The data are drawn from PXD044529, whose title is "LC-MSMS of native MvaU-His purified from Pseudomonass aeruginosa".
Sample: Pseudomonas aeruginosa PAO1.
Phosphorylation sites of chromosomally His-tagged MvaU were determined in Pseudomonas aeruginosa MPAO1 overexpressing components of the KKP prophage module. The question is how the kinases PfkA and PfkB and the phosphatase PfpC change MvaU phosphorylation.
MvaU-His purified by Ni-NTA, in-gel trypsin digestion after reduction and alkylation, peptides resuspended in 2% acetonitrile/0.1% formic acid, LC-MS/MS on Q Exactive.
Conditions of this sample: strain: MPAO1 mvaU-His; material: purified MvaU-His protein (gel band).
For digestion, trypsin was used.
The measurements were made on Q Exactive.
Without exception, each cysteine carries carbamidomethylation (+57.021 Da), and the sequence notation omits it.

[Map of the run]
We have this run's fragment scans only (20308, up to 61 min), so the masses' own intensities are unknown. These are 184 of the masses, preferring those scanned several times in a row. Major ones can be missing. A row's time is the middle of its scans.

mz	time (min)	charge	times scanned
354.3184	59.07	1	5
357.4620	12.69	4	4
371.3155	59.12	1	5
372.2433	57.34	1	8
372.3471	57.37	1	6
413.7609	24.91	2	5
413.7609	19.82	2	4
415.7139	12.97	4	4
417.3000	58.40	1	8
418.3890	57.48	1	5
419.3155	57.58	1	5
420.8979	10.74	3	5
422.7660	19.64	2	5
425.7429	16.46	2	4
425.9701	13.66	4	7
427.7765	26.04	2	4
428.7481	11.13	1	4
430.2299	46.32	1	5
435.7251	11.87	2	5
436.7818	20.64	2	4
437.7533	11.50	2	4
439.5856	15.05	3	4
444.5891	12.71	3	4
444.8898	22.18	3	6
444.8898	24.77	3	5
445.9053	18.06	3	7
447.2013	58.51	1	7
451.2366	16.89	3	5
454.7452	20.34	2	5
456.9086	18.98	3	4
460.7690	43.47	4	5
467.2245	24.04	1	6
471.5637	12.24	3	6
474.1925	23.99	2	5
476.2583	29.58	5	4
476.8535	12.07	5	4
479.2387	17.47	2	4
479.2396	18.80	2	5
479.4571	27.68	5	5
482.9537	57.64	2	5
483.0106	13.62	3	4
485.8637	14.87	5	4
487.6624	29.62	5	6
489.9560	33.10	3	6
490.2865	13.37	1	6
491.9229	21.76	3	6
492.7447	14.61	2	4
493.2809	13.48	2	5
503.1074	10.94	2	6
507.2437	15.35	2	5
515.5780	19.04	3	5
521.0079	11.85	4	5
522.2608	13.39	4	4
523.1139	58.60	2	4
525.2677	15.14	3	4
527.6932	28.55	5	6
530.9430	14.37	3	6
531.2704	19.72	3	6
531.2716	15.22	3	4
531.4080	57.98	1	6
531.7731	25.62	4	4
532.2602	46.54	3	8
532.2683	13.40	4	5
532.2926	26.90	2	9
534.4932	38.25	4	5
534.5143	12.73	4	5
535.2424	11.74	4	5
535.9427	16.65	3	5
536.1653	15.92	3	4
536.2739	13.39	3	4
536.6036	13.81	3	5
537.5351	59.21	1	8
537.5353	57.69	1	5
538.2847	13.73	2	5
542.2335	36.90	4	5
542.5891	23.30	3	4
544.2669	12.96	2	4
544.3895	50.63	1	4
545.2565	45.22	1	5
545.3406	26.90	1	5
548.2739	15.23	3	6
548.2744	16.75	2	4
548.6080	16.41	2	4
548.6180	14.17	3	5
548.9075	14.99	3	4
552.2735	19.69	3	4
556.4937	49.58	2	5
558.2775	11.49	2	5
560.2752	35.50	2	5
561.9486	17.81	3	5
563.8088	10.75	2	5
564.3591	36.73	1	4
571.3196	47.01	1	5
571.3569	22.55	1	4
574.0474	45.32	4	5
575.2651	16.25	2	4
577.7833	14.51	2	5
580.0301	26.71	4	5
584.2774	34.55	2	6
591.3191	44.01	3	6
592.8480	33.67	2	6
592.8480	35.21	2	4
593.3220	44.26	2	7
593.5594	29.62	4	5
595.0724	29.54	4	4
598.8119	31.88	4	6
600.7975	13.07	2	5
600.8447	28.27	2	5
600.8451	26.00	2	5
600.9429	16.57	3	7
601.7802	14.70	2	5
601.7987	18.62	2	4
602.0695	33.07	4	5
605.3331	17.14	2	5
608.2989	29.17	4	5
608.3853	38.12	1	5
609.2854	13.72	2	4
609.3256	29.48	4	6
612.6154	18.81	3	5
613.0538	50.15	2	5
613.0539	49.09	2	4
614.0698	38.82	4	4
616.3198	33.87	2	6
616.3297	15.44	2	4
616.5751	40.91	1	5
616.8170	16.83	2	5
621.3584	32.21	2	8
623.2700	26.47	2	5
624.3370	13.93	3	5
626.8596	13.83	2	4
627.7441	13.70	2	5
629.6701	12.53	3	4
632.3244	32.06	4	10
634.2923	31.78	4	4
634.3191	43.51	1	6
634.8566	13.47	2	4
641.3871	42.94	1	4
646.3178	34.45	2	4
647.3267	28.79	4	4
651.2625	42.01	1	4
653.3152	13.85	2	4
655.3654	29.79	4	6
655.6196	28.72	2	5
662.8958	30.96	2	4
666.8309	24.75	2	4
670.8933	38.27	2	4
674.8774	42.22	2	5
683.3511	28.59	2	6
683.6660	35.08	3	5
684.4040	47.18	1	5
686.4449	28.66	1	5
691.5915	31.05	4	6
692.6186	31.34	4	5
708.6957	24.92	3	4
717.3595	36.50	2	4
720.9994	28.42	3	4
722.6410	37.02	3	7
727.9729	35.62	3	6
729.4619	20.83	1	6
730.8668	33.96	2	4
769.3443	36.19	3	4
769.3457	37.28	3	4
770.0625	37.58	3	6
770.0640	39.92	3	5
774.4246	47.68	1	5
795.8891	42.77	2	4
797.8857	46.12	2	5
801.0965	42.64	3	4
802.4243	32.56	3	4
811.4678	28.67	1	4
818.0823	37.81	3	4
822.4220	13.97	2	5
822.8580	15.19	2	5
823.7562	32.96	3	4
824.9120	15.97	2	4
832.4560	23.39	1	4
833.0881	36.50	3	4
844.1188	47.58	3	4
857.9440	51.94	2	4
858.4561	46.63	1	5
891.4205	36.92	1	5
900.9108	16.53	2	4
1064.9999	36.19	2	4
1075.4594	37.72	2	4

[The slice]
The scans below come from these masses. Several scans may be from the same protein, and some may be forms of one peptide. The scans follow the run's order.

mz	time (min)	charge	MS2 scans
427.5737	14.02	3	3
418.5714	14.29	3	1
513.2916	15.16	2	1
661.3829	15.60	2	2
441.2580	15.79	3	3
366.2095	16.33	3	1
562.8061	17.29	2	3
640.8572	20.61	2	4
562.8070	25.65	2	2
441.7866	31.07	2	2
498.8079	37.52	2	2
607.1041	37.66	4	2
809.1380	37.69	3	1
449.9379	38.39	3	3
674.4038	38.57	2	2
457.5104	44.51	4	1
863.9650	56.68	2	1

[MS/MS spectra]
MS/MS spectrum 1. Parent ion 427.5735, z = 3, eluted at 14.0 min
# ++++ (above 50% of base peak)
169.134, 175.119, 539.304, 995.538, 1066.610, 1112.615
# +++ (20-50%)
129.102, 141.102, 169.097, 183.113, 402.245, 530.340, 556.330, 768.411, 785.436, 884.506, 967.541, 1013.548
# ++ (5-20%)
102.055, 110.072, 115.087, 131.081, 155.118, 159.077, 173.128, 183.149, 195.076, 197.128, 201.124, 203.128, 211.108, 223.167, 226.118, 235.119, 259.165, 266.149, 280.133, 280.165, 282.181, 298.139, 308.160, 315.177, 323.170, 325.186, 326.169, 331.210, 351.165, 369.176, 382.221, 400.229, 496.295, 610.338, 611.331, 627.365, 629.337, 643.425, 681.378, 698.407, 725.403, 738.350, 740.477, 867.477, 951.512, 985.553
ID: APVT(+27.99)VSAAPQRR (likely, 75%); else (+27.99)-APVTVSAAPQRR (long shot, 10%)
The site of the modification is ambiguous.
Interpreted peaks, assuming the first:
* 131.081 = int(SA-28)
* 141.102 = a2
* 159.077 = int(SA)
* 169.097 = b2
* 169.134 = int(PV-28)
* 175.119 = y1
* 197.128 = int(PV)
* 226.118 = int(PQ)
* 308.160 = int(PVT(+27.99)-18)
* 326.169 = int(PVT(+27.99))
* 382.221 = int(PQR)
* 539.304 = y4-17
* 556.330 = y4
* 610.338 = y5-17
* 627.365 = y5
* 681.378 = y6-17
* 698.407 = y6
* 768.411 = y7-17
* 785.436 = y7
* 867.477 = y8-17
* 884.506 = y8
* 995.538 = y9-18
* 1013.548 = y9
* 1112.615 = y10

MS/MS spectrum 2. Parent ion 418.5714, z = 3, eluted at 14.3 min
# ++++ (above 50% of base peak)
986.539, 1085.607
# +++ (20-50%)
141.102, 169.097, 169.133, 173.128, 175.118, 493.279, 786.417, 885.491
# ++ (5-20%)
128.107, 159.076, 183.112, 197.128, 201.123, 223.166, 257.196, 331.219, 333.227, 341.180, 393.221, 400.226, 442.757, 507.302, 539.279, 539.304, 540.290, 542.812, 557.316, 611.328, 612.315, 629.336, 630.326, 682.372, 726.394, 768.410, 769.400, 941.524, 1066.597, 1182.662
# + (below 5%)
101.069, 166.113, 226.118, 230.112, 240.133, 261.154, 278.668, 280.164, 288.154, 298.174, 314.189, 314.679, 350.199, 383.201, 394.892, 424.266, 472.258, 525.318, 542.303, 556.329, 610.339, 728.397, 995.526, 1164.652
ID: APVTVSAAPQRR isolated at M+1 (toss-up, 40%); else APVTVSAAPQ(+0.98)RR (long shot, 30%)
The extra dalton could be deamidation or an isotope peak.
Interpreted peaks, assuming the first:
* 101.069 = Q immonium
* 141.102 = a2
* 166.113 = y2^2
* 169.097 = b2
* 175.118 = y1
* 230.112 = int(SAA)
* 240.133 = int(AAP)
* 278.668 = y4^2
* 280.164 = int(PVT-18)
* 288.154 = int(TVS)
* 298.174 = int(PVT)
* 314.189 = y5^2
* 331.219 = y2
* 393.221 = y7^2
* 442.757 = y8^2
* 493.279 = y9^2
* 539.304 = y4-17
* 542.812 = y10^2
* 556.329 = y4
* 610.339 = y5-17
* 768.410 = y7-17
* 1164.652 = y11-17

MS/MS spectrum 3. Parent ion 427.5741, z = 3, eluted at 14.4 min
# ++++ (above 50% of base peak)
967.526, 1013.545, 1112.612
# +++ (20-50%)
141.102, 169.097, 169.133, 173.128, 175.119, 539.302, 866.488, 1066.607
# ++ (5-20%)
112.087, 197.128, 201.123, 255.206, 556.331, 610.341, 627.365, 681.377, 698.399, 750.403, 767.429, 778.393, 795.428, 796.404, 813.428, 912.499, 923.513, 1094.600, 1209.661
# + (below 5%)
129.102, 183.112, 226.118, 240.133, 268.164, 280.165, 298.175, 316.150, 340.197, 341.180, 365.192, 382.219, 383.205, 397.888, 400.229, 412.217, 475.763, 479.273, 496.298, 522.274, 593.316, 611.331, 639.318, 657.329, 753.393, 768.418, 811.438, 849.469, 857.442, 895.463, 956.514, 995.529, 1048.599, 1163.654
ID: APVTVS(+27.99)AAPQRR (very likely, 90%)
Interpreted peaks:
* 112.087 = R-17 immonium
* 141.102 = a2
* 169.097 = b2
* 169.133 = int(PV-28)
* 173.128 = int(VT-28)
* 175.119 = y1
* 183.112 = int(VT-18)
* 197.128 = int(PV)
* 201.123 = int(VT)
* 226.118 = int(PQ)
* 240.133 = int(AAP)
* 268.164 = b3
* 280.165 = int(PVT-18)
* 298.175 = int(PVT)
* 316.150 = int(TVS(+27.99))
* 382.219 = int(PQR)
* 539.302 = y4-17
* 556.331 = y4
* 610.341 = y5-17
* 627.365 = y5
* 681.377 = y6-17
* 698.399 = y6
* 795.428 = y7-18
* 796.404 = y7-17
* 813.428 = y7
* 895.463 = y8-17
* 912.499 = y8
* 995.529 = y9-18
* 1013.545 = y9
* 1094.600 = y10-18
* 1112.612 = y10
* 1209.661 = y11

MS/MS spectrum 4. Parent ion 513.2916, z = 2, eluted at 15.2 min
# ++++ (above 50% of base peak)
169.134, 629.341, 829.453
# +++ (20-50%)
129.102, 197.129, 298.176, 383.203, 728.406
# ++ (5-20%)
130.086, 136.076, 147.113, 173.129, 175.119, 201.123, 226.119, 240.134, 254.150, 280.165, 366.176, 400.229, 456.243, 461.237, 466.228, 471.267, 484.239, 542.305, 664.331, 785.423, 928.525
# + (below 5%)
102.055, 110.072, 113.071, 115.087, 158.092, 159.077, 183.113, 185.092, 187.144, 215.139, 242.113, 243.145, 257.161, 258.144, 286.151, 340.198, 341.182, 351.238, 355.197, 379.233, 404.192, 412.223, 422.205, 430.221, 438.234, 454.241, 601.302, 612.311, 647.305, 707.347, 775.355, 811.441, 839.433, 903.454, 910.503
ID: PVTVSAAPQR (near certain, 99%)
Interpreted peaks:
* 158.092 = y1-17
* 159.077 = int(SA)
* 169.134 = a2
* 173.129 = int(VT-28)
* 175.119 = y1
* 183.113 = int(VT-18)
* 197.129 = b2
* 201.123 = int(VT)
* 226.119 = int(PQ)
* 240.134 = int(AAP)
* 258.144 = int(VSA)
* 280.165 = b3-18
* 286.151 = y2-17
* 298.176 = b3
* 379.233 = b4-18
* 383.203 = y3-17
* 400.229 = y3
* 454.241 = y4-17
* 471.267 = y4
* 542.305 = y5
* 612.311 = y6-17
* 629.341 = y6
* 728.406 = y7
* 811.441 = y8-18
* 829.453 = y8
* 910.503 = y9-18
* 928.525 = y9

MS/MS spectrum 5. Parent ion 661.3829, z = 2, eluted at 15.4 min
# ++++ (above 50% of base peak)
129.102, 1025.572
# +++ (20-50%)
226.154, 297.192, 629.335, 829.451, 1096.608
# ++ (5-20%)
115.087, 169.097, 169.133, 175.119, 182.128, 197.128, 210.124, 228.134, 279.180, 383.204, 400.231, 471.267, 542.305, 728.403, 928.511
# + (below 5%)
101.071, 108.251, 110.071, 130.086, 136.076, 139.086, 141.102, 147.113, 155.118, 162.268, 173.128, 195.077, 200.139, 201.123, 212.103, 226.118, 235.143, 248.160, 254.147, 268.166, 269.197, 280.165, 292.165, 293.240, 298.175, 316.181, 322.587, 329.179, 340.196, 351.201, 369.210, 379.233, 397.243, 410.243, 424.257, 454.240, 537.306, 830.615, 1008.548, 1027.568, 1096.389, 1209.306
Compared with scan 4, the neutral mass is about 296.18 Da heavier. Shared peaks include that scan's y1, y3, y4, y5, y6, y7, y8 and y9.
ID: PKAPVTVSAAPQR (near certain, 99%)
Interpreted peaks:
* 101.071 = Q immonium
* 141.102 = int(AP-28)
* 169.097 = int(AP)
* 169.133 = int(PV-28)
* 173.128 = int(VT-28)
* 175.119 = y1
* 197.128 = int(PV)
* 200.139 = int(KA)
* 201.123 = int(VT)
* 226.118 = int(PQ)
* 226.154 = b2
* 268.166 = int(APV)
* 269.197 = a3
* 279.180 = b3-18
* 280.165 = b3-17
* 297.192 = b3
* 298.175 = int(PVT)
* 329.179 = int(VSAA)
* 369.210 = int(APVT)
* 383.204 = y3-17
* 397.243 = int(PVTV)
* 400.231 = y3
* 454.240 = y4-17
* 471.267 = y4
* 542.305 = y5
* 629.335 = y6
* 728.403 = y7
* 829.451 = y8
* 928.511 = y9
* 1008.548 = y10-17
* 1025.572 = y10
* 1096.608 = y11

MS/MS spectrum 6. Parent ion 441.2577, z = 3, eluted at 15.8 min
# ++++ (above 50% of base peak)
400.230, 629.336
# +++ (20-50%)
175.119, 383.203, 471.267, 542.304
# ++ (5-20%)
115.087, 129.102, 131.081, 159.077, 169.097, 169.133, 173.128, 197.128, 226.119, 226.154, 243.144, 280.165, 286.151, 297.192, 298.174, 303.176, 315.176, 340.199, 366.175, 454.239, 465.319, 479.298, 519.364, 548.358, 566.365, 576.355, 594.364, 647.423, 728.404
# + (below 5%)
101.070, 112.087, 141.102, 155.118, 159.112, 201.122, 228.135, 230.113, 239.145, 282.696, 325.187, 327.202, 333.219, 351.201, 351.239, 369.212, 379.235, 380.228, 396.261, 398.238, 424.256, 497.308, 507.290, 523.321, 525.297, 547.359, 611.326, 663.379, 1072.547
The same neutral mass as scan 5, at another charge and at about the same time. Shared peaks include scan 5's b2, b3, y1, y3, y4, y5, y6 and y7.
ID: PKAPVTVSAAPQR (near certain, 98%)
Interpreted peaks:
* 101.070 = Q immonium
* 112.087 = R-17 immonium
* 131.081 = int(SA-28)
* 141.102 = int(AP-28)
* 159.077 = int(SA)
* 169.097 = int(AP)
* 169.133 = int(PV-28)
* 173.128 = int(VT-28)
* 175.119 = y1
* 197.128 = int(PV)
* 201.122 = int(VT)
* 226.119 = int(PQ)
* 226.154 = b2
* 230.113 = int(SAA)
* 280.165 = b3-17
* 286.151 = y2-17
* 297.192 = b3
* 298.174 = int(PVT)
* 303.176 = y2
* 369.212 = int(APVT)
* 383.203 = y3-17
* 396.261 = int(KAPV)
* 400.230 = y3
* 454.239 = y4-17
* 471.267 = y4
* 542.304 = y5
* 566.365 = a6
* 576.355 = b6-18
* 594.364 = b6
* 611.326 = y6-18
* 629.336 = y6
* 728.404 = y7

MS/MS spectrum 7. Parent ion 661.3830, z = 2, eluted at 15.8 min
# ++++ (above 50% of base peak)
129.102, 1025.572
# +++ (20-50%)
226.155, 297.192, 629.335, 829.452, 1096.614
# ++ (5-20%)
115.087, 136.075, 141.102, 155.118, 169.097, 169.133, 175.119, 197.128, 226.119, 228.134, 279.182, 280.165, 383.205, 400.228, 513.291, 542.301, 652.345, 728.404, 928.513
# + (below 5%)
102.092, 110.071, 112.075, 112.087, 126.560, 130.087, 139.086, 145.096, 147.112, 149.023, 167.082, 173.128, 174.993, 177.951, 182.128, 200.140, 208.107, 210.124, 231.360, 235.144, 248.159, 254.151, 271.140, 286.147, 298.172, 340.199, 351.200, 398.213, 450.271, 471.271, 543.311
The same neutral mass as scan 6, in a different charge state and at about the same time. Shared peaks include that scan's b2, b3, y1, y3, y4, y5, y6 and y7.
ID: PKAPVTVSAAPQR (near certain, 99%)
Interpreted peaks:
* 112.087 = R-17 immonium
* 141.102 = int(AP-28)
* 169.097 = int(AP)
* 169.133 = int(PV-28)
* 175.119 = y1
* 197.128 = int(PV)
* 200.140 = int(KA)
* 226.119 = int(PQ)
* 226.155 = b2
* 279.182 = b3-18
* 280.165 = b3-17
* 286.147 = y2-17
* 297.192 = b3
* 383.205 = y3-17
* 400.228 = y3
* 471.271 = y4
* 513.291 = y10^2
* 542.301 = y5
* 629.335 = y6
* 728.404 = y7
* 829.452 = y8
* 928.513 = y9
* 1025.572 = y10
* 1096.614 = y11

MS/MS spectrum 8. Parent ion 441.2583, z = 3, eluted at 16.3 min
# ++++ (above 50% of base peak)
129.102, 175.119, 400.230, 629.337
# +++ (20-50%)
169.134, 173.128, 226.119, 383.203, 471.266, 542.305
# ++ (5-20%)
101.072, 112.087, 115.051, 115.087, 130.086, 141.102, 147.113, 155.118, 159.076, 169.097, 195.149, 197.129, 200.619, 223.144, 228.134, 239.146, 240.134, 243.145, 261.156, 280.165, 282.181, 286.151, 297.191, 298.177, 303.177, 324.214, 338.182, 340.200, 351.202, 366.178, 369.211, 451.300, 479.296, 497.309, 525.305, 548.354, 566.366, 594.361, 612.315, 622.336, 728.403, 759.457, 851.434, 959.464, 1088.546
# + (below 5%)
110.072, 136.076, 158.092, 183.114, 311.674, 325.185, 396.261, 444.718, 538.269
The same neutral mass as scan 7, at another charge and at about the same time. Shared peaks include that scan's b3, y1, y3, y4, y5, y6 and y7.
ID: PKAPVTVSAAPQR (very likely, 95%)
Interpreted peaks:
* 101.072 = Q immonium
* 112.087 = R-17 immonium
* 141.102 = int(AP-28)
* 158.092 = y1-17
* 159.076 = int(SA)
* 169.097 = int(AP)
* 169.134 = int(PV-28)
* 175.119 = y1
* 197.129 = int(PV)
* 200.619 = y3^2
* 226.119 = int(PQ)
* 240.134 = int(AAP)
* 280.165 = b3-17
* 286.151 = y2-17
* 297.191 = b3
* 298.177 = int(PVT)
* 303.177 = y2
* 369.211 = int(APVT)
* 383.203 = y3-17
* 396.261 = int(KAPV)
* 400.230 = y3
* 471.266 = y4
* 542.305 = y5
* 566.366 = a6
* 594.361 = b6
* 612.315 = y6-17
* 629.337 = y6
* 728.403 = y7

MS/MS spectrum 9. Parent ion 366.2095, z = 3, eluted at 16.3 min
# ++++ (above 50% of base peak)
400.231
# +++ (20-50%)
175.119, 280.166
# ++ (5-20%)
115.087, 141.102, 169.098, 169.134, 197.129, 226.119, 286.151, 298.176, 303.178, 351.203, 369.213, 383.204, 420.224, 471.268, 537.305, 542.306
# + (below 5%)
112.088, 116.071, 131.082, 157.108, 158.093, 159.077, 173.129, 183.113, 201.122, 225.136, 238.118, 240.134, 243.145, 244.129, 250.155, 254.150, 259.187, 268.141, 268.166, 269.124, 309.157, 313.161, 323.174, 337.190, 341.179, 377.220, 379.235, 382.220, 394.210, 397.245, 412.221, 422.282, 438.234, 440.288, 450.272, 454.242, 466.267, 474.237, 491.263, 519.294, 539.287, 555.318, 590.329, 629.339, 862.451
Compared with scan 4, this peptide measures about 71.04 Da heavier. The peaks in common include scan 4's y1, y3, y4, y5 and y6. Moved by the same mass: scan 4's b2 to 268.166 (b3 here), b3 to 369.213 (b4 here).
ID: APVTVSAAPQR (near certain, 99%)
Interpreted peaks:
* 112.088 = R-17 immonium
* 131.082 = int(SA-28)
* 141.102 = a2
* 157.108 = y1-18
* 158.093 = y1-17
* 159.077 = int(SA)
* 169.098 = b2
* 169.134 = int(PV-28)
* 173.129 = int(VT-28)
* 175.119 = y1
* 183.113 = int(VT-18)
* 197.129 = int(PV)
* 201.122 = int(VT)
* 226.119 = int(PQ)
* 240.134 = int(AAP)
* 250.155 = b3-18
* 268.166 = b3
* 280.166 = int(PVT-18)
* 286.151 = y2-17
* 298.176 = int(PVT)
* 303.178 = y2
* 351.203 = b4-18
* 369.213 = b4
* 382.220 = y3-18
* 383.204 = y3-17
* 397.245 = int(PVTV)
* 400.231 = y3
* 450.272 = b5-18
* 454.242 = y4-17
* 471.268 = y4
* 537.305 = b6-18
* 542.306 = y5
* 555.318 = b6
* 629.339 = y6

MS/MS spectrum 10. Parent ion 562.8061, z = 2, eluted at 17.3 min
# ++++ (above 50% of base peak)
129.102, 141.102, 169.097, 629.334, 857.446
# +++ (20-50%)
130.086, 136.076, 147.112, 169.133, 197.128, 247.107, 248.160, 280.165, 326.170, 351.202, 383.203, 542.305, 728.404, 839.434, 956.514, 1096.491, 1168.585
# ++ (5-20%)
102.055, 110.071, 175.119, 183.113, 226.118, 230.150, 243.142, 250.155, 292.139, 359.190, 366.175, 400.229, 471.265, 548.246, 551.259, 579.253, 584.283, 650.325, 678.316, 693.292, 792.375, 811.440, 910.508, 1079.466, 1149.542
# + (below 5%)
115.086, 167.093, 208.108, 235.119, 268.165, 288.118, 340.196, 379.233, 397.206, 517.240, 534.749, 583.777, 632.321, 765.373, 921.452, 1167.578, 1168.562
Against scan 9, this peptide measures about 27.99 Da heavier. Recurring here: scan 9's b2, b3, y1, y3, y4, y5 and y6. Moved by the same mass: scan 9's b4 to 397.206.
ID: APVT(+27.99)VSAAPQR (very likely, 90%)
Interpreted peaks:
* 141.102 = a2
* 169.097 = b2
* 169.133 = int(PV-28)
* 175.119 = y1
* 197.128 = int(PV)
* 226.118 = int(PQ)
* 250.155 = b3-18
* 268.165 = b3
* 326.170 = int(PVT(+27.99))
* 383.203 = y3-17
* 397.206 = b4
* 400.229 = y3
* 471.265 = y4
* 542.305 = y5
* 629.334 = y6
* 728.404 = y7
* 839.434 = y8-18
* 857.446 = y8
* 956.514 = y9

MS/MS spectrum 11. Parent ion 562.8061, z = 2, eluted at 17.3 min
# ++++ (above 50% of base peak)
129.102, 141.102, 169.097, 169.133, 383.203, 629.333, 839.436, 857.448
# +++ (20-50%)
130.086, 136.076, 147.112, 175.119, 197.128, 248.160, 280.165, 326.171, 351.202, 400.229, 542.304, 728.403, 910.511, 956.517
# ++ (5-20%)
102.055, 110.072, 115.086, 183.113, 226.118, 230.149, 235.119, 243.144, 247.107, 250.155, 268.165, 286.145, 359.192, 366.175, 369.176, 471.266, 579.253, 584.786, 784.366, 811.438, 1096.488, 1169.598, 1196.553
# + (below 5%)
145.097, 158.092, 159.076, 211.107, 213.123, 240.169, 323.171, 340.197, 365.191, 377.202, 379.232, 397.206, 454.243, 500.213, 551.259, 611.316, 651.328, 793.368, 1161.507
The same precursor as scan 10 and at about the same time. Shared peaks include that scan's y1, y3, y4, y5, y6, y7, y8 and y9.
ID: APVT(+27.99)VSAAPQR (very likely, 90%)
Interpreted peaks:
* 141.102 = a2
* 158.092 = y1-17
* 159.076 = int(SA)
* 169.097 = b2
* 169.133 = int(PV-28)
* 175.119 = y1
* 197.128 = int(PV)
* 226.118 = int(PQ)
* 240.169 = a3
* 250.155 = b3-18
* 268.165 = b3
* 326.171 = int(PVT(+27.99))
* 383.203 = y3-17
* 397.206 = b4
* 400.229 = y3
* 454.243 = y4-17
* 471.266 = y4
* 542.304 = y5
* 629.333 = y6
* 728.403 = y7
* 839.436 = y8-18
* 857.448 = y8
* 956.517 = y9

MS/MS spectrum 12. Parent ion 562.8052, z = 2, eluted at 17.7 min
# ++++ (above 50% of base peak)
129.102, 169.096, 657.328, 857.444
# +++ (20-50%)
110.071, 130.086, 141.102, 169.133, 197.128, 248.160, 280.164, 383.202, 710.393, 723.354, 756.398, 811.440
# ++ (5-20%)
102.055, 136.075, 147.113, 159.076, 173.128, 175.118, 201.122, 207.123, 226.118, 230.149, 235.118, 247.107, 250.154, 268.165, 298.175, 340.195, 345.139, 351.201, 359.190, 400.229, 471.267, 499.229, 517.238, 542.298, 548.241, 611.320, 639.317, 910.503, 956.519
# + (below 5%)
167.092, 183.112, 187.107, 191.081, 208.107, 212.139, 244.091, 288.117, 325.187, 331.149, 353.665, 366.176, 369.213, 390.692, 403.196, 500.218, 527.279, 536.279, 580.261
Same precursor as scan 10 and at about the same time. A modification may sit on another residue here, which would move the fragments between the two sites. Shared peaks include scan 10's b2, b3, y1, y3, y4, y5, y8 and y9.
ID: APVTVS(+27.99)AAPQR (very likely, 90%)
Interpreted peaks:
* 141.102 = a2
* 169.096 = b2
* 169.133 = int(PV-28)
* 173.128 = int(VT-28)
* 175.118 = y1
* 183.112 = int(VT-18)
* 197.128 = int(PV)
* 201.122 = int(VT)
* 226.118 = int(PQ)
* 250.154 = b3-18
* 268.165 = b3
* 280.164 = int(PVT-18)
* 298.175 = int(PVT)
* 351.201 = b4-18
* 369.213 = b4
* 383.202 = y3-17
* 400.229 = y3
* 471.267 = y4
* 542.298 = y5
* 639.317 = y6-18
* 657.328 = y6
* 756.398 = y7
* 857.444 = y8
* 956.519 = y9

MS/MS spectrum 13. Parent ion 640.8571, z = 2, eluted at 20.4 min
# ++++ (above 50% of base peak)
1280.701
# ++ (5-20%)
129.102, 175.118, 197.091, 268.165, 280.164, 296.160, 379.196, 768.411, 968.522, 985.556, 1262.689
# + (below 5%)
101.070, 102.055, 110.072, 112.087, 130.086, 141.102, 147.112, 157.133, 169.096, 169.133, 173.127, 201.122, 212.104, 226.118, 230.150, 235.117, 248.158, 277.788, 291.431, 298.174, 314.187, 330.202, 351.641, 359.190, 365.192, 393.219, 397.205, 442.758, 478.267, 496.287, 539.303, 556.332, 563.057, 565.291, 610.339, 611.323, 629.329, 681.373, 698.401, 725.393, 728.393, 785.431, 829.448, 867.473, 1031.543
The same neutral mass as scan 3, in a different charge state, but 6 min later. A modification may sit on another residue here, which would move the fragments between the two sites. Recurring here: scan 3's y1, y4 and y6.
ID: (+27.99)-APVTVSAAPQRR (very likely, 90%)
Interpreted peaks:
* 101.070 = Q immonium
* 112.087 = R-17 immonium
* 169.096 = a2
* 173.127 = int(VT-28)
* 175.118 = y1
* 197.091 = b2
* 201.122 = int(VT)
* 226.118 = int(PQ)
* 268.165 = a3
* 280.164 = int(PVT-18)
* 296.160 = b3
* 298.174 = int(PVT)
* 314.187 = y2-17
* 359.190 = int(TVSA)
* 379.196 = b4-18
* 393.219 = y7^2
* 397.205 = b4
* 442.758 = y8^2
* 478.267 = b5-18
* 539.303 = y4-17
* 556.332 = y4
* 565.291 = b6-18
* 610.339 = y5-17
* 681.373 = y6-17
* 698.401 = y6
* 725.393 = b8
* 768.411 = y7-17
* 785.431 = y7
* 867.473 = y8-17
* 968.522 = y9-17
* 985.556 = y9
* 1280.701 = parent

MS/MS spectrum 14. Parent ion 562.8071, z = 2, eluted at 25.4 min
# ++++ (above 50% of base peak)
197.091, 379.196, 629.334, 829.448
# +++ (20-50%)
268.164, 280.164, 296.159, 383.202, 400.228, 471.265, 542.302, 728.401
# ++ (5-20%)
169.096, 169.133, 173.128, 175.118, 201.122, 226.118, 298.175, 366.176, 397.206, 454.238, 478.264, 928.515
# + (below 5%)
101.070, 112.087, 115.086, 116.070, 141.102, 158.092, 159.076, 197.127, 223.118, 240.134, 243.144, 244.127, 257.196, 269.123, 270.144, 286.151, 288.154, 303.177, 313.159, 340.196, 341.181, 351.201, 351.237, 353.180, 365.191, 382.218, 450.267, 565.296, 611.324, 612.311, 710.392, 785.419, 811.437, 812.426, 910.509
The same precursor as scan 10, but 8 min later. A modification may sit on another residue here, which would move the fragments between the two sites. The peaks in common include scan 10's b4, y1, y3, y4, y5, y6 and y7.
ID: (+27.99)-APVTVSAAPQR (very likely, 90%)
Interpreted peaks:
* 101.070 = Q immonium
* 112.087 = R-17 immonium
* 158.092 = y1-17
* 159.076 = int(SA)
* 169.096 = a2
* 169.133 = int(PV-28)
* 173.128 = int(VT-28)
* 175.118 = y1
* 197.091 = b2
* 197.127 = int(PV)
* 201.122 = int(VT)
* 226.118 = int(PQ)
* 240.134 = int(AAP)
* 268.164 = a3
* 270.144 = int(TVS-18)
* 280.164 = int(PVT-18)
* 286.151 = y2-17
* 288.154 = int(TVS)
* 296.159 = b3
* 298.175 = int(PVT)
* 303.177 = y2
* 379.196 = b4-18
* 382.218 = y3-18
* 383.202 = y3-17
* 397.206 = b4
* 400.228 = y3
* 454.238 = y4-17
* 471.265 = y4
* 478.264 = b5-18
* 542.302 = y5
* 565.296 = b6-18
* 611.324 = y6-18
* 612.311 = y6-17
* 629.334 = y6
* 710.392 = y7-18
* 728.401 = y7
* 811.437 = y8-18
* 812.426 = y8-17
* 829.448 = y8
* 910.509 = y9-18
* 928.515 = y9

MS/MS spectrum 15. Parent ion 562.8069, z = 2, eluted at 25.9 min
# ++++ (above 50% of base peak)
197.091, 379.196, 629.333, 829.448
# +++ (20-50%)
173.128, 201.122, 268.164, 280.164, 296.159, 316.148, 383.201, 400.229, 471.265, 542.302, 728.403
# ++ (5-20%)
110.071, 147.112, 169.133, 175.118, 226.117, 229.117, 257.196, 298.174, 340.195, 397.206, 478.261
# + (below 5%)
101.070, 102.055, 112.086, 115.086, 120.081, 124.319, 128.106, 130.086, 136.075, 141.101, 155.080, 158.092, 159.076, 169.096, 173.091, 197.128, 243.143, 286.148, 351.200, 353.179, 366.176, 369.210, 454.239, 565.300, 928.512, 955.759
Same precursor as scan 14 and at about the same time. Recurring here: scan 14's y1, y3, y4, y5, y6, y7, y8 and y9.
ID: (+27.99)-APVTVSAAPQR (very likely, 90%)
Interpreted peaks:
* 101.070 = Q immonium
* 112.086 = R-17 immonium
* 158.092 = y1-17
* 159.076 = int(SA)
* 169.096 = a2
* 169.133 = int(PV-28)
* 173.128 = int(VT-28)
* 175.118 = y1
* 197.091 = b2
* 197.128 = int(PV)
* 201.122 = int(VT)
* 226.117 = int(PQ)
* 268.164 = a3
* 280.164 = int(PVT-18)
* 286.148 = y2-17
* 296.159 = b3
* 298.174 = int(PVT)
* 369.210 = a4
* 379.196 = b4-18
* 383.201 = y3-17
* 397.206 = b4
* 400.229 = y3
* 454.239 = y4-17
* 471.265 = y4
* 478.261 = b5-18
* 542.302 = y5
* 565.300 = b6-18
* 629.333 = y6
* 728.403 = y7
* 829.448 = y8
* 928.512 = y9

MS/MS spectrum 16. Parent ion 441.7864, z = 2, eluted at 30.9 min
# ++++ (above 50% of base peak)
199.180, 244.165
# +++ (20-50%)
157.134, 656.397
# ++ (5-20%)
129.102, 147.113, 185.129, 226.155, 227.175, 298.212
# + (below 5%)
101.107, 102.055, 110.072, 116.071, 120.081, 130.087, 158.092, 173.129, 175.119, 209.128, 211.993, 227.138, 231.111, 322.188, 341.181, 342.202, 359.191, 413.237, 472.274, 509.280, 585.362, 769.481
ID: IIAILDPK (near certain, 99%)
Interpreted peaks:
* 101.107 = K immonium
* 129.102 = y1-18
* 130.087 = y1-17
* 147.113 = y1
* 157.134 = int(IA-28)
* 185.129 = int(IA)
* 199.180 = a2
* 226.155 = y2-18
* 227.138 = y2-17
* 227.175 = b2
* 244.165 = y2
* 298.212 = b3
* 341.181 = y3-18
* 342.202 = int(ILD)
* 359.191 = y3
* 413.237 = int(AILD)
* 472.274 = y4
* 585.362 = y5
* 656.397 = y6
* 769.481 = y7

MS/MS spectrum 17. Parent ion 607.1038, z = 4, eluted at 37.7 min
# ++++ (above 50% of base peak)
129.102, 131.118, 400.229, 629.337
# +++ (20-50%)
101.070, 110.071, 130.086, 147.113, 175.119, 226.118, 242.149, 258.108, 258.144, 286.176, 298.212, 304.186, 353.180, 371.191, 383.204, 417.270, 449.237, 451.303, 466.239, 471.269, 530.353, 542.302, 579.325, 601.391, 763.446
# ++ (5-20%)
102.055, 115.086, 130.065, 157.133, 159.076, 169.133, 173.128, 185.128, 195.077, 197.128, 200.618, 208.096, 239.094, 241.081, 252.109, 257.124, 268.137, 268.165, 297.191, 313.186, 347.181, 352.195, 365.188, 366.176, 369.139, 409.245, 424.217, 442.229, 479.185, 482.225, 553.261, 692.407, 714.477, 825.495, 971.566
Against scan 8, this peptide measures about 1103.63 Da heavier. The peaks in common include that scan's y1, y3, y3^2, y4, y5 and y6.
ID: TLHNIIAILDPKAPVTVSAAPQR (very likely, 90%)
Interpreted peaks:
* 101.070 = Q immonium
* 110.071 = H immonium
* 175.119 = y1
* 197.128 = b2-18
* 200.618 = y3^2
* 258.144 = int(VSA)
* 268.165 = int(APV)
* 297.191 = int(PKA)
* 298.212 = int(IIA)
* 352.195 = b3
* 383.204 = y3-17
* 400.229 = y3
* 466.239 = b4
* 471.269 = y4
* 542.302 = y5
* 579.325 = b5
* 629.337 = y6
* 692.407 = b6
* 763.446 = b7
* 971.566 = y19-18^2

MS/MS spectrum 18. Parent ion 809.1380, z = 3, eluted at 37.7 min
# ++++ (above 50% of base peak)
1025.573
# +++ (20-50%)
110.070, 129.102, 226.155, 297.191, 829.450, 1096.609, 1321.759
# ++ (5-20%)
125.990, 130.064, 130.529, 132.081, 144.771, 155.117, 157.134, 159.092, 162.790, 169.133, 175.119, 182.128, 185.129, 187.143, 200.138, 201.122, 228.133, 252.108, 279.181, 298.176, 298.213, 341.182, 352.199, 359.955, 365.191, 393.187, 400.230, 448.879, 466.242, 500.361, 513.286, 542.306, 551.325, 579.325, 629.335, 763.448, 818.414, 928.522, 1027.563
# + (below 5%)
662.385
Same neutral mass as scan 17, in a different charge state and at about the same time. Shared peaks include that scan's b3, b4, b5, b7, y1, y3, y5 and y6.
ID: TLHNIIAILDPKAPVTVSAAPQR (near certain, 99%)
Interpreted peaks:
* 110.070 = H immonium
* 157.134 = int(IA-28)
* 175.119 = y1
* 185.129 = int(IA)
* 187.143 = a2
* 200.138 = int(KA)
* 201.122 = int(VT)
* 226.155 = int(PK)
* 228.133 = int(NI)
* 252.108 = int(HN)
* 297.191 = int(PKA)
* 298.176 = int(PVT)
* 298.213 = int(IIA)
* 341.182 = int(DPK)
* 352.199 = b3
* 365.191 = int(LHN)
* 400.230 = y3
* 466.242 = b4
* 513.286 = y10^2
* 542.306 = y5
* 579.325 = b5
* 629.335 = y6
* 763.448 = b7
* 829.450 = y8
* 928.522 = y9
* 1025.573 = y10
* 1096.609 = y11
* 1321.759 = y13

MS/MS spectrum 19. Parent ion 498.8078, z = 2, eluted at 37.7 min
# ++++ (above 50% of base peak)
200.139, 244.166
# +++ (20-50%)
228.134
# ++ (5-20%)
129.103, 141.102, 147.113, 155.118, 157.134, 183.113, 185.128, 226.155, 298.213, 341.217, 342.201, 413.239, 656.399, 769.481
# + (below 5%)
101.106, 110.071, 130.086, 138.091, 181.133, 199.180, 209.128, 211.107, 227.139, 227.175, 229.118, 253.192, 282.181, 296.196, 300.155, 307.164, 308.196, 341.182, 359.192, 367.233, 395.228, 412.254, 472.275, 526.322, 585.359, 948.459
Relative to scan 16, this peptide measures about 114.04 Da heavier. Recurring here: that scan's y1, y2, y3, y4, y5, y6 and y7. Shifted by that mass: scan 16's b2 to 341.217 (b3 here), b3 to 412.254 (b4 here).
ID: NIIAILDPK (near certain, 99%)
Interpreted peaks:
* 101.106 = K immonium
* 129.103 = y1-18
* 130.086 = y1-17
* 147.113 = y1
* 157.134 = int(IA-28)
* 185.128 = int(IA)
* 199.180 = int(II-28)
* 200.139 = a2
* 211.107 = b2-17
* 226.155 = y2-18
* 227.139 = y2-17
* 227.175 = int(II)
* 228.134 = b2
* 229.118 = int(LD)
* 244.166 = y2
* 298.213 = int(IIA)
* 341.182 = y3-18
* 341.217 = b3
* 342.201 = int(ILD)
* 359.192 = y3
* 395.228 = b4-17
* 412.254 = b4
* 413.239 = int(AILD)
* 472.275 = y4
* 585.359 = y5
* 656.399 = y6
* 769.481 = y7

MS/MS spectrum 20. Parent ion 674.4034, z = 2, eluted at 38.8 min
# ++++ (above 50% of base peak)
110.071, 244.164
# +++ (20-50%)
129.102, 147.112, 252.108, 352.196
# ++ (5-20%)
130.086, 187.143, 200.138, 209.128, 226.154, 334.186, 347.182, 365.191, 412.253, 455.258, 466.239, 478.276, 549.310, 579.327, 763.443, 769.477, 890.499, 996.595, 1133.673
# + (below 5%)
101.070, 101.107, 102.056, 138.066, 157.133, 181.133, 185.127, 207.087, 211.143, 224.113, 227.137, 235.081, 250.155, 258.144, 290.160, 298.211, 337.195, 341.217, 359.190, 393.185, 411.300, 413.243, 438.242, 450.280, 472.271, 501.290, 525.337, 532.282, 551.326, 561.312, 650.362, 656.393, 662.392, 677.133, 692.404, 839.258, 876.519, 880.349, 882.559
Compared with scan 19, the neutral mass is about 351.19 Da heavier. The peaks in common include scan 19's y1, y2, y3, y4, y6 and y7. Shifted by that mass: that scan's b2 to 579.327 (b5 here), b3 to 692.404 (b6 here), b4 to 763.443 (b7 here).
ID: TLHNIIAILDPK (near certain, 99%)
Interpreted peaks:
* 101.107 = K immonium
* 110.071 = H immonium
* 129.102 = y1-18
* 130.086 = y1-17
* 147.112 = y1
* 157.133 = int(IA-28)
* 185.127 = int(IA)
* 187.143 = a2
* 224.113 = int(HN-28)
* 226.154 = y2-18
* 227.137 = y2-17
* 244.164 = y2
* 252.108 = int(HN)
* 298.211 = int(IIA)
* 334.186 = b3-18
* 341.217 = int(NII)
* 352.196 = b3
* 359.190 = y3
* 365.191 = int(LHN)
* 412.253 = int(NIIA)
* 438.242 = a4
* 466.239 = b4
* 472.271 = y4
* 478.276 = int(LHNI)
* 551.326 = a5
* 561.312 = b5-18
* 579.327 = b5
* 656.393 = y6
* 692.404 = b6
* 763.443 = b7
* 769.477 = y7
* 876.519 = b8
* 882.559 = y8
* 996.595 = y9
* 1133.673 = y10

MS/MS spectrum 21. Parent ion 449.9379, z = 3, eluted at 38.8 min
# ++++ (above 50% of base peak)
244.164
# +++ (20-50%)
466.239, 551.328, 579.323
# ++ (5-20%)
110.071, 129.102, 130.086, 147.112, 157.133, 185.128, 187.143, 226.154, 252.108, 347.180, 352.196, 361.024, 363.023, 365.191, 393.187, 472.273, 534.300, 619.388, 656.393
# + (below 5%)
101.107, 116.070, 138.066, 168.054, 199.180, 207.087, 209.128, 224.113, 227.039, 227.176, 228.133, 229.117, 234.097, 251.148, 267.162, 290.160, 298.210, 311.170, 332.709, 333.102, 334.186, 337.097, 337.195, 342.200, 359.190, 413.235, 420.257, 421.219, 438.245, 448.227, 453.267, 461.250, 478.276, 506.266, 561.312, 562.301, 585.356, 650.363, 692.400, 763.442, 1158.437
Same neutral mass as scan 20, in a different charge state and at about the same time. Recurring here: that scan's b5, b6, b7, y1, y2, y3, y4 and y6.
ID: TLHNIIAILDPK (near certain, 99%)
Interpreted peaks:
* 101.107 = K immonium
* 110.071 = H immonium
* 129.102 = y1-18
* 130.086 = y1-17
* 147.112 = y1
* 157.133 = int(IA-28)
* 185.128 = int(IA)
* 187.143 = a2
* 199.180 = int(II-28)
* 224.113 = int(HN-28)
* 226.154 = y2-18
* 227.176 = int(II)
* 228.133 = int(NI)
* 229.117 = int(LD)
* 244.164 = y2
* 251.148 = int(LH)
* 252.108 = int(HN)
* 298.210 = int(IIA)
* 334.186 = b3-18
* 342.200 = int(ILD)
* 352.196 = b3
* 359.190 = y3
* 365.191 = int(LHN)
* 413.235 = int(AILD)
* 438.245 = a4
* 448.227 = b4-18
* 466.239 = b4
* 472.273 = y4
* 478.276 = int(LHNI)
* 551.328 = a5
* 561.312 = b5-18
* 579.323 = b5
* 585.356 = y5
* 656.393 = y6
* 692.400 = b6
* 763.442 = b7

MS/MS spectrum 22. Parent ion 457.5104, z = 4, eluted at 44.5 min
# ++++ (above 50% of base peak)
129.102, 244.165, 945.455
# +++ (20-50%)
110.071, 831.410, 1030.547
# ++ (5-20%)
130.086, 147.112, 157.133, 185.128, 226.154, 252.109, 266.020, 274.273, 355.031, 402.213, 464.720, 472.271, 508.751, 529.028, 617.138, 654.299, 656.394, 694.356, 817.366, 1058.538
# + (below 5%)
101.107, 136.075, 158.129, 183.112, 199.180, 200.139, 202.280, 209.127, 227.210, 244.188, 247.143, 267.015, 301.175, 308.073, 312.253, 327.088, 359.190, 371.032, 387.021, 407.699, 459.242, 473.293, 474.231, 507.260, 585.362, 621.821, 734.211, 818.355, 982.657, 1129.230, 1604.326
Against scan 20, this peptide measures about 479.22 Da heavier. Shared peaks include that scan's y1, y2, y3, y4 and y6. Moved by the same mass: scan 20's b3 to 831.410 (b7 here), b4 to 945.455 (b8 here), b5 to 1058.538 (b9 here).
ID: KYGMTLHNIIAILDPK (near certain, 99%)
Interpreted peaks:
* 101.107 = a1
* 110.071 = H immonium
* 129.102 = y1-18
* 130.086 = y1-17
* 136.075 = Y immonium
* 147.112 = y1
* 157.133 = int(IA-28)
* 185.128 = int(IA)
* 226.154 = y2-18
* 244.165 = y2
* 252.109 = int(HN)
* 359.190 = y3
* 407.699 = b7-17^2
* 464.720 = b8-17^2
* 472.271 = y4
* 585.362 = y5
* 656.394 = y6
* 694.356 = b6
* 831.410 = b7
* 945.455 = b8
* 1030.547 = a9
* 1058.538 = b9

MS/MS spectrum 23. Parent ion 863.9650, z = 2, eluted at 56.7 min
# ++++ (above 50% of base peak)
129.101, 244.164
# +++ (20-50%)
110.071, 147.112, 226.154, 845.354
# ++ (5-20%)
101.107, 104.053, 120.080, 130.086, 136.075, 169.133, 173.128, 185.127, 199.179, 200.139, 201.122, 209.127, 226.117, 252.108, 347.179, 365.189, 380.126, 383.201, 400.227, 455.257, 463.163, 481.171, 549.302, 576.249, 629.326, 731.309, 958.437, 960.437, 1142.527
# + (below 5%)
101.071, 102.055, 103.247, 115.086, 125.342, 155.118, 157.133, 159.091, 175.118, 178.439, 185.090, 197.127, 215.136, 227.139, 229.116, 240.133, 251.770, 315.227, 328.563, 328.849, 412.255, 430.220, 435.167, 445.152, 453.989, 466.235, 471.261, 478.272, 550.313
Compared with scan 22, the neutral mass is about 100.10 Da lighter. Recurring here: scan 22's y1 and y2. Shifted by that mass: that scan's b7 to 731.309 (b6 here), b8 to 845.354 (b7 here), b9 to 958.437 (b8 here).
ID: (+27.99)-YGMTLHNIIAILDPK (very likely, 90%)
Interpreted peaks:
* 101.107 = K immonium
* 104.053 = M immonium
* 110.071 = H immonium
* 129.101 = y1-18
* 130.086 = y1-17
* 136.075 = Y immonium
* 147.112 = y1
* 157.133 = int(IA-28)
* 185.127 = int(IA)
* 197.127 = int(TL-18)
* 201.122 = int(LD-28)
* 215.136 = int(TL)
* 226.154 = y2-18
* 227.139 = y2-17
* 229.116 = int(LD)
* 244.164 = y2
* 252.108 = int(HN)
* 365.189 = int(LHN)
* 380.126 = b3
* 412.255 = int(NIIA)
* 463.163 = b4-18
* 466.235 = int(TLHN)
* 478.272 = int(LHNI)
* 481.171 = b4
* 576.249 = b5-18
* 731.309 = b6
* 845.354 = b7
* 958.437 = b8

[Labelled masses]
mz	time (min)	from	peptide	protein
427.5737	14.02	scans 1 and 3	APVTVS(+27.99)AAPQRR	MvaT DNA-binding domain-containing protein (Q9I0H1)
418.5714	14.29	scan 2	APVTVSAAPQRR isolated at M+1 (only a guess)	MvaT DNA-binding domain-containing protein (Q9I0H1), if the peptide is right
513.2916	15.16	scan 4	PVTVSAAPQR	MvaT DNA-binding domain-containing protein (Q9I0H1)
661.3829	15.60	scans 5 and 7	PKAPVTVSAAPQR	MvaT DNA-binding domain-containing protein (Q9I0H1)
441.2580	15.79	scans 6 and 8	PKAPVTVSAAPQR	MvaT DNA-binding domain-containing protein (Q9I0H1)
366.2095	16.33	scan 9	APVTVSAAPQR	MvaT DNA-binding domain-containing protein (Q9I0H1)
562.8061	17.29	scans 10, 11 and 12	APVT(+27.99)VSAAPQR	MvaT DNA-binding domain-containing protein (Q9I0H1)
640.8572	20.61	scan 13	(+27.99)-APVTVSAAPQRR	MvaT DNA-binding domain-containing protein (Q9I0H1)
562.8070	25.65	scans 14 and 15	(+27.99)-APVTVSAAPQR	MvaT DNA-binding domain-containing protein (Q9I0H1)
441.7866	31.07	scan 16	IIAILDPK	MvaT DNA-binding domain-containing protein (Q9I0H1)
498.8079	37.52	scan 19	NIIAILDPK	MvaT DNA-binding domain-containing protein (Q9I0H1)
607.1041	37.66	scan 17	TLHNIIAILDPKAPVTVSAAPQR	MvaT DNA-binding domain-containing protein (Q9I0H1)
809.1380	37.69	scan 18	TLHNIIAILDPKAPVTVSAAPQR	MvaT DNA-binding domain-containing protein (Q9I0H1)
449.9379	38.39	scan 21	TLHNIIAILDPK	MvaT DNA-binding domain-containing protein (Q9I0H1)
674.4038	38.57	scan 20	TLHNIIAILDPK	MvaT DNA-binding domain-containing protein (Q9I0H1)
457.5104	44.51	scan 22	KYGMTLHNIIAILDPK	MvaT DNA-binding domain-containing protein (Q9I0H1)
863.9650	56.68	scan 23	(+27.99)-YGMTLHNIIAILDPK	MvaT DNA-binding domain-containing protein (Q9I0H1)

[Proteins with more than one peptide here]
- Scans 1, 3, 4, 5, 6, 7, 8, 9, 10, 11, 12, 13, 14, 15, 16, 17, 18, 19, 20, 21, 22 and 23: 10 peptides of MvaT DNA-binding domain-containing protein (PA2667, Q9I0H1). These scans cover residues 46-73 of its 117 residues. Scan 2 may belong here too.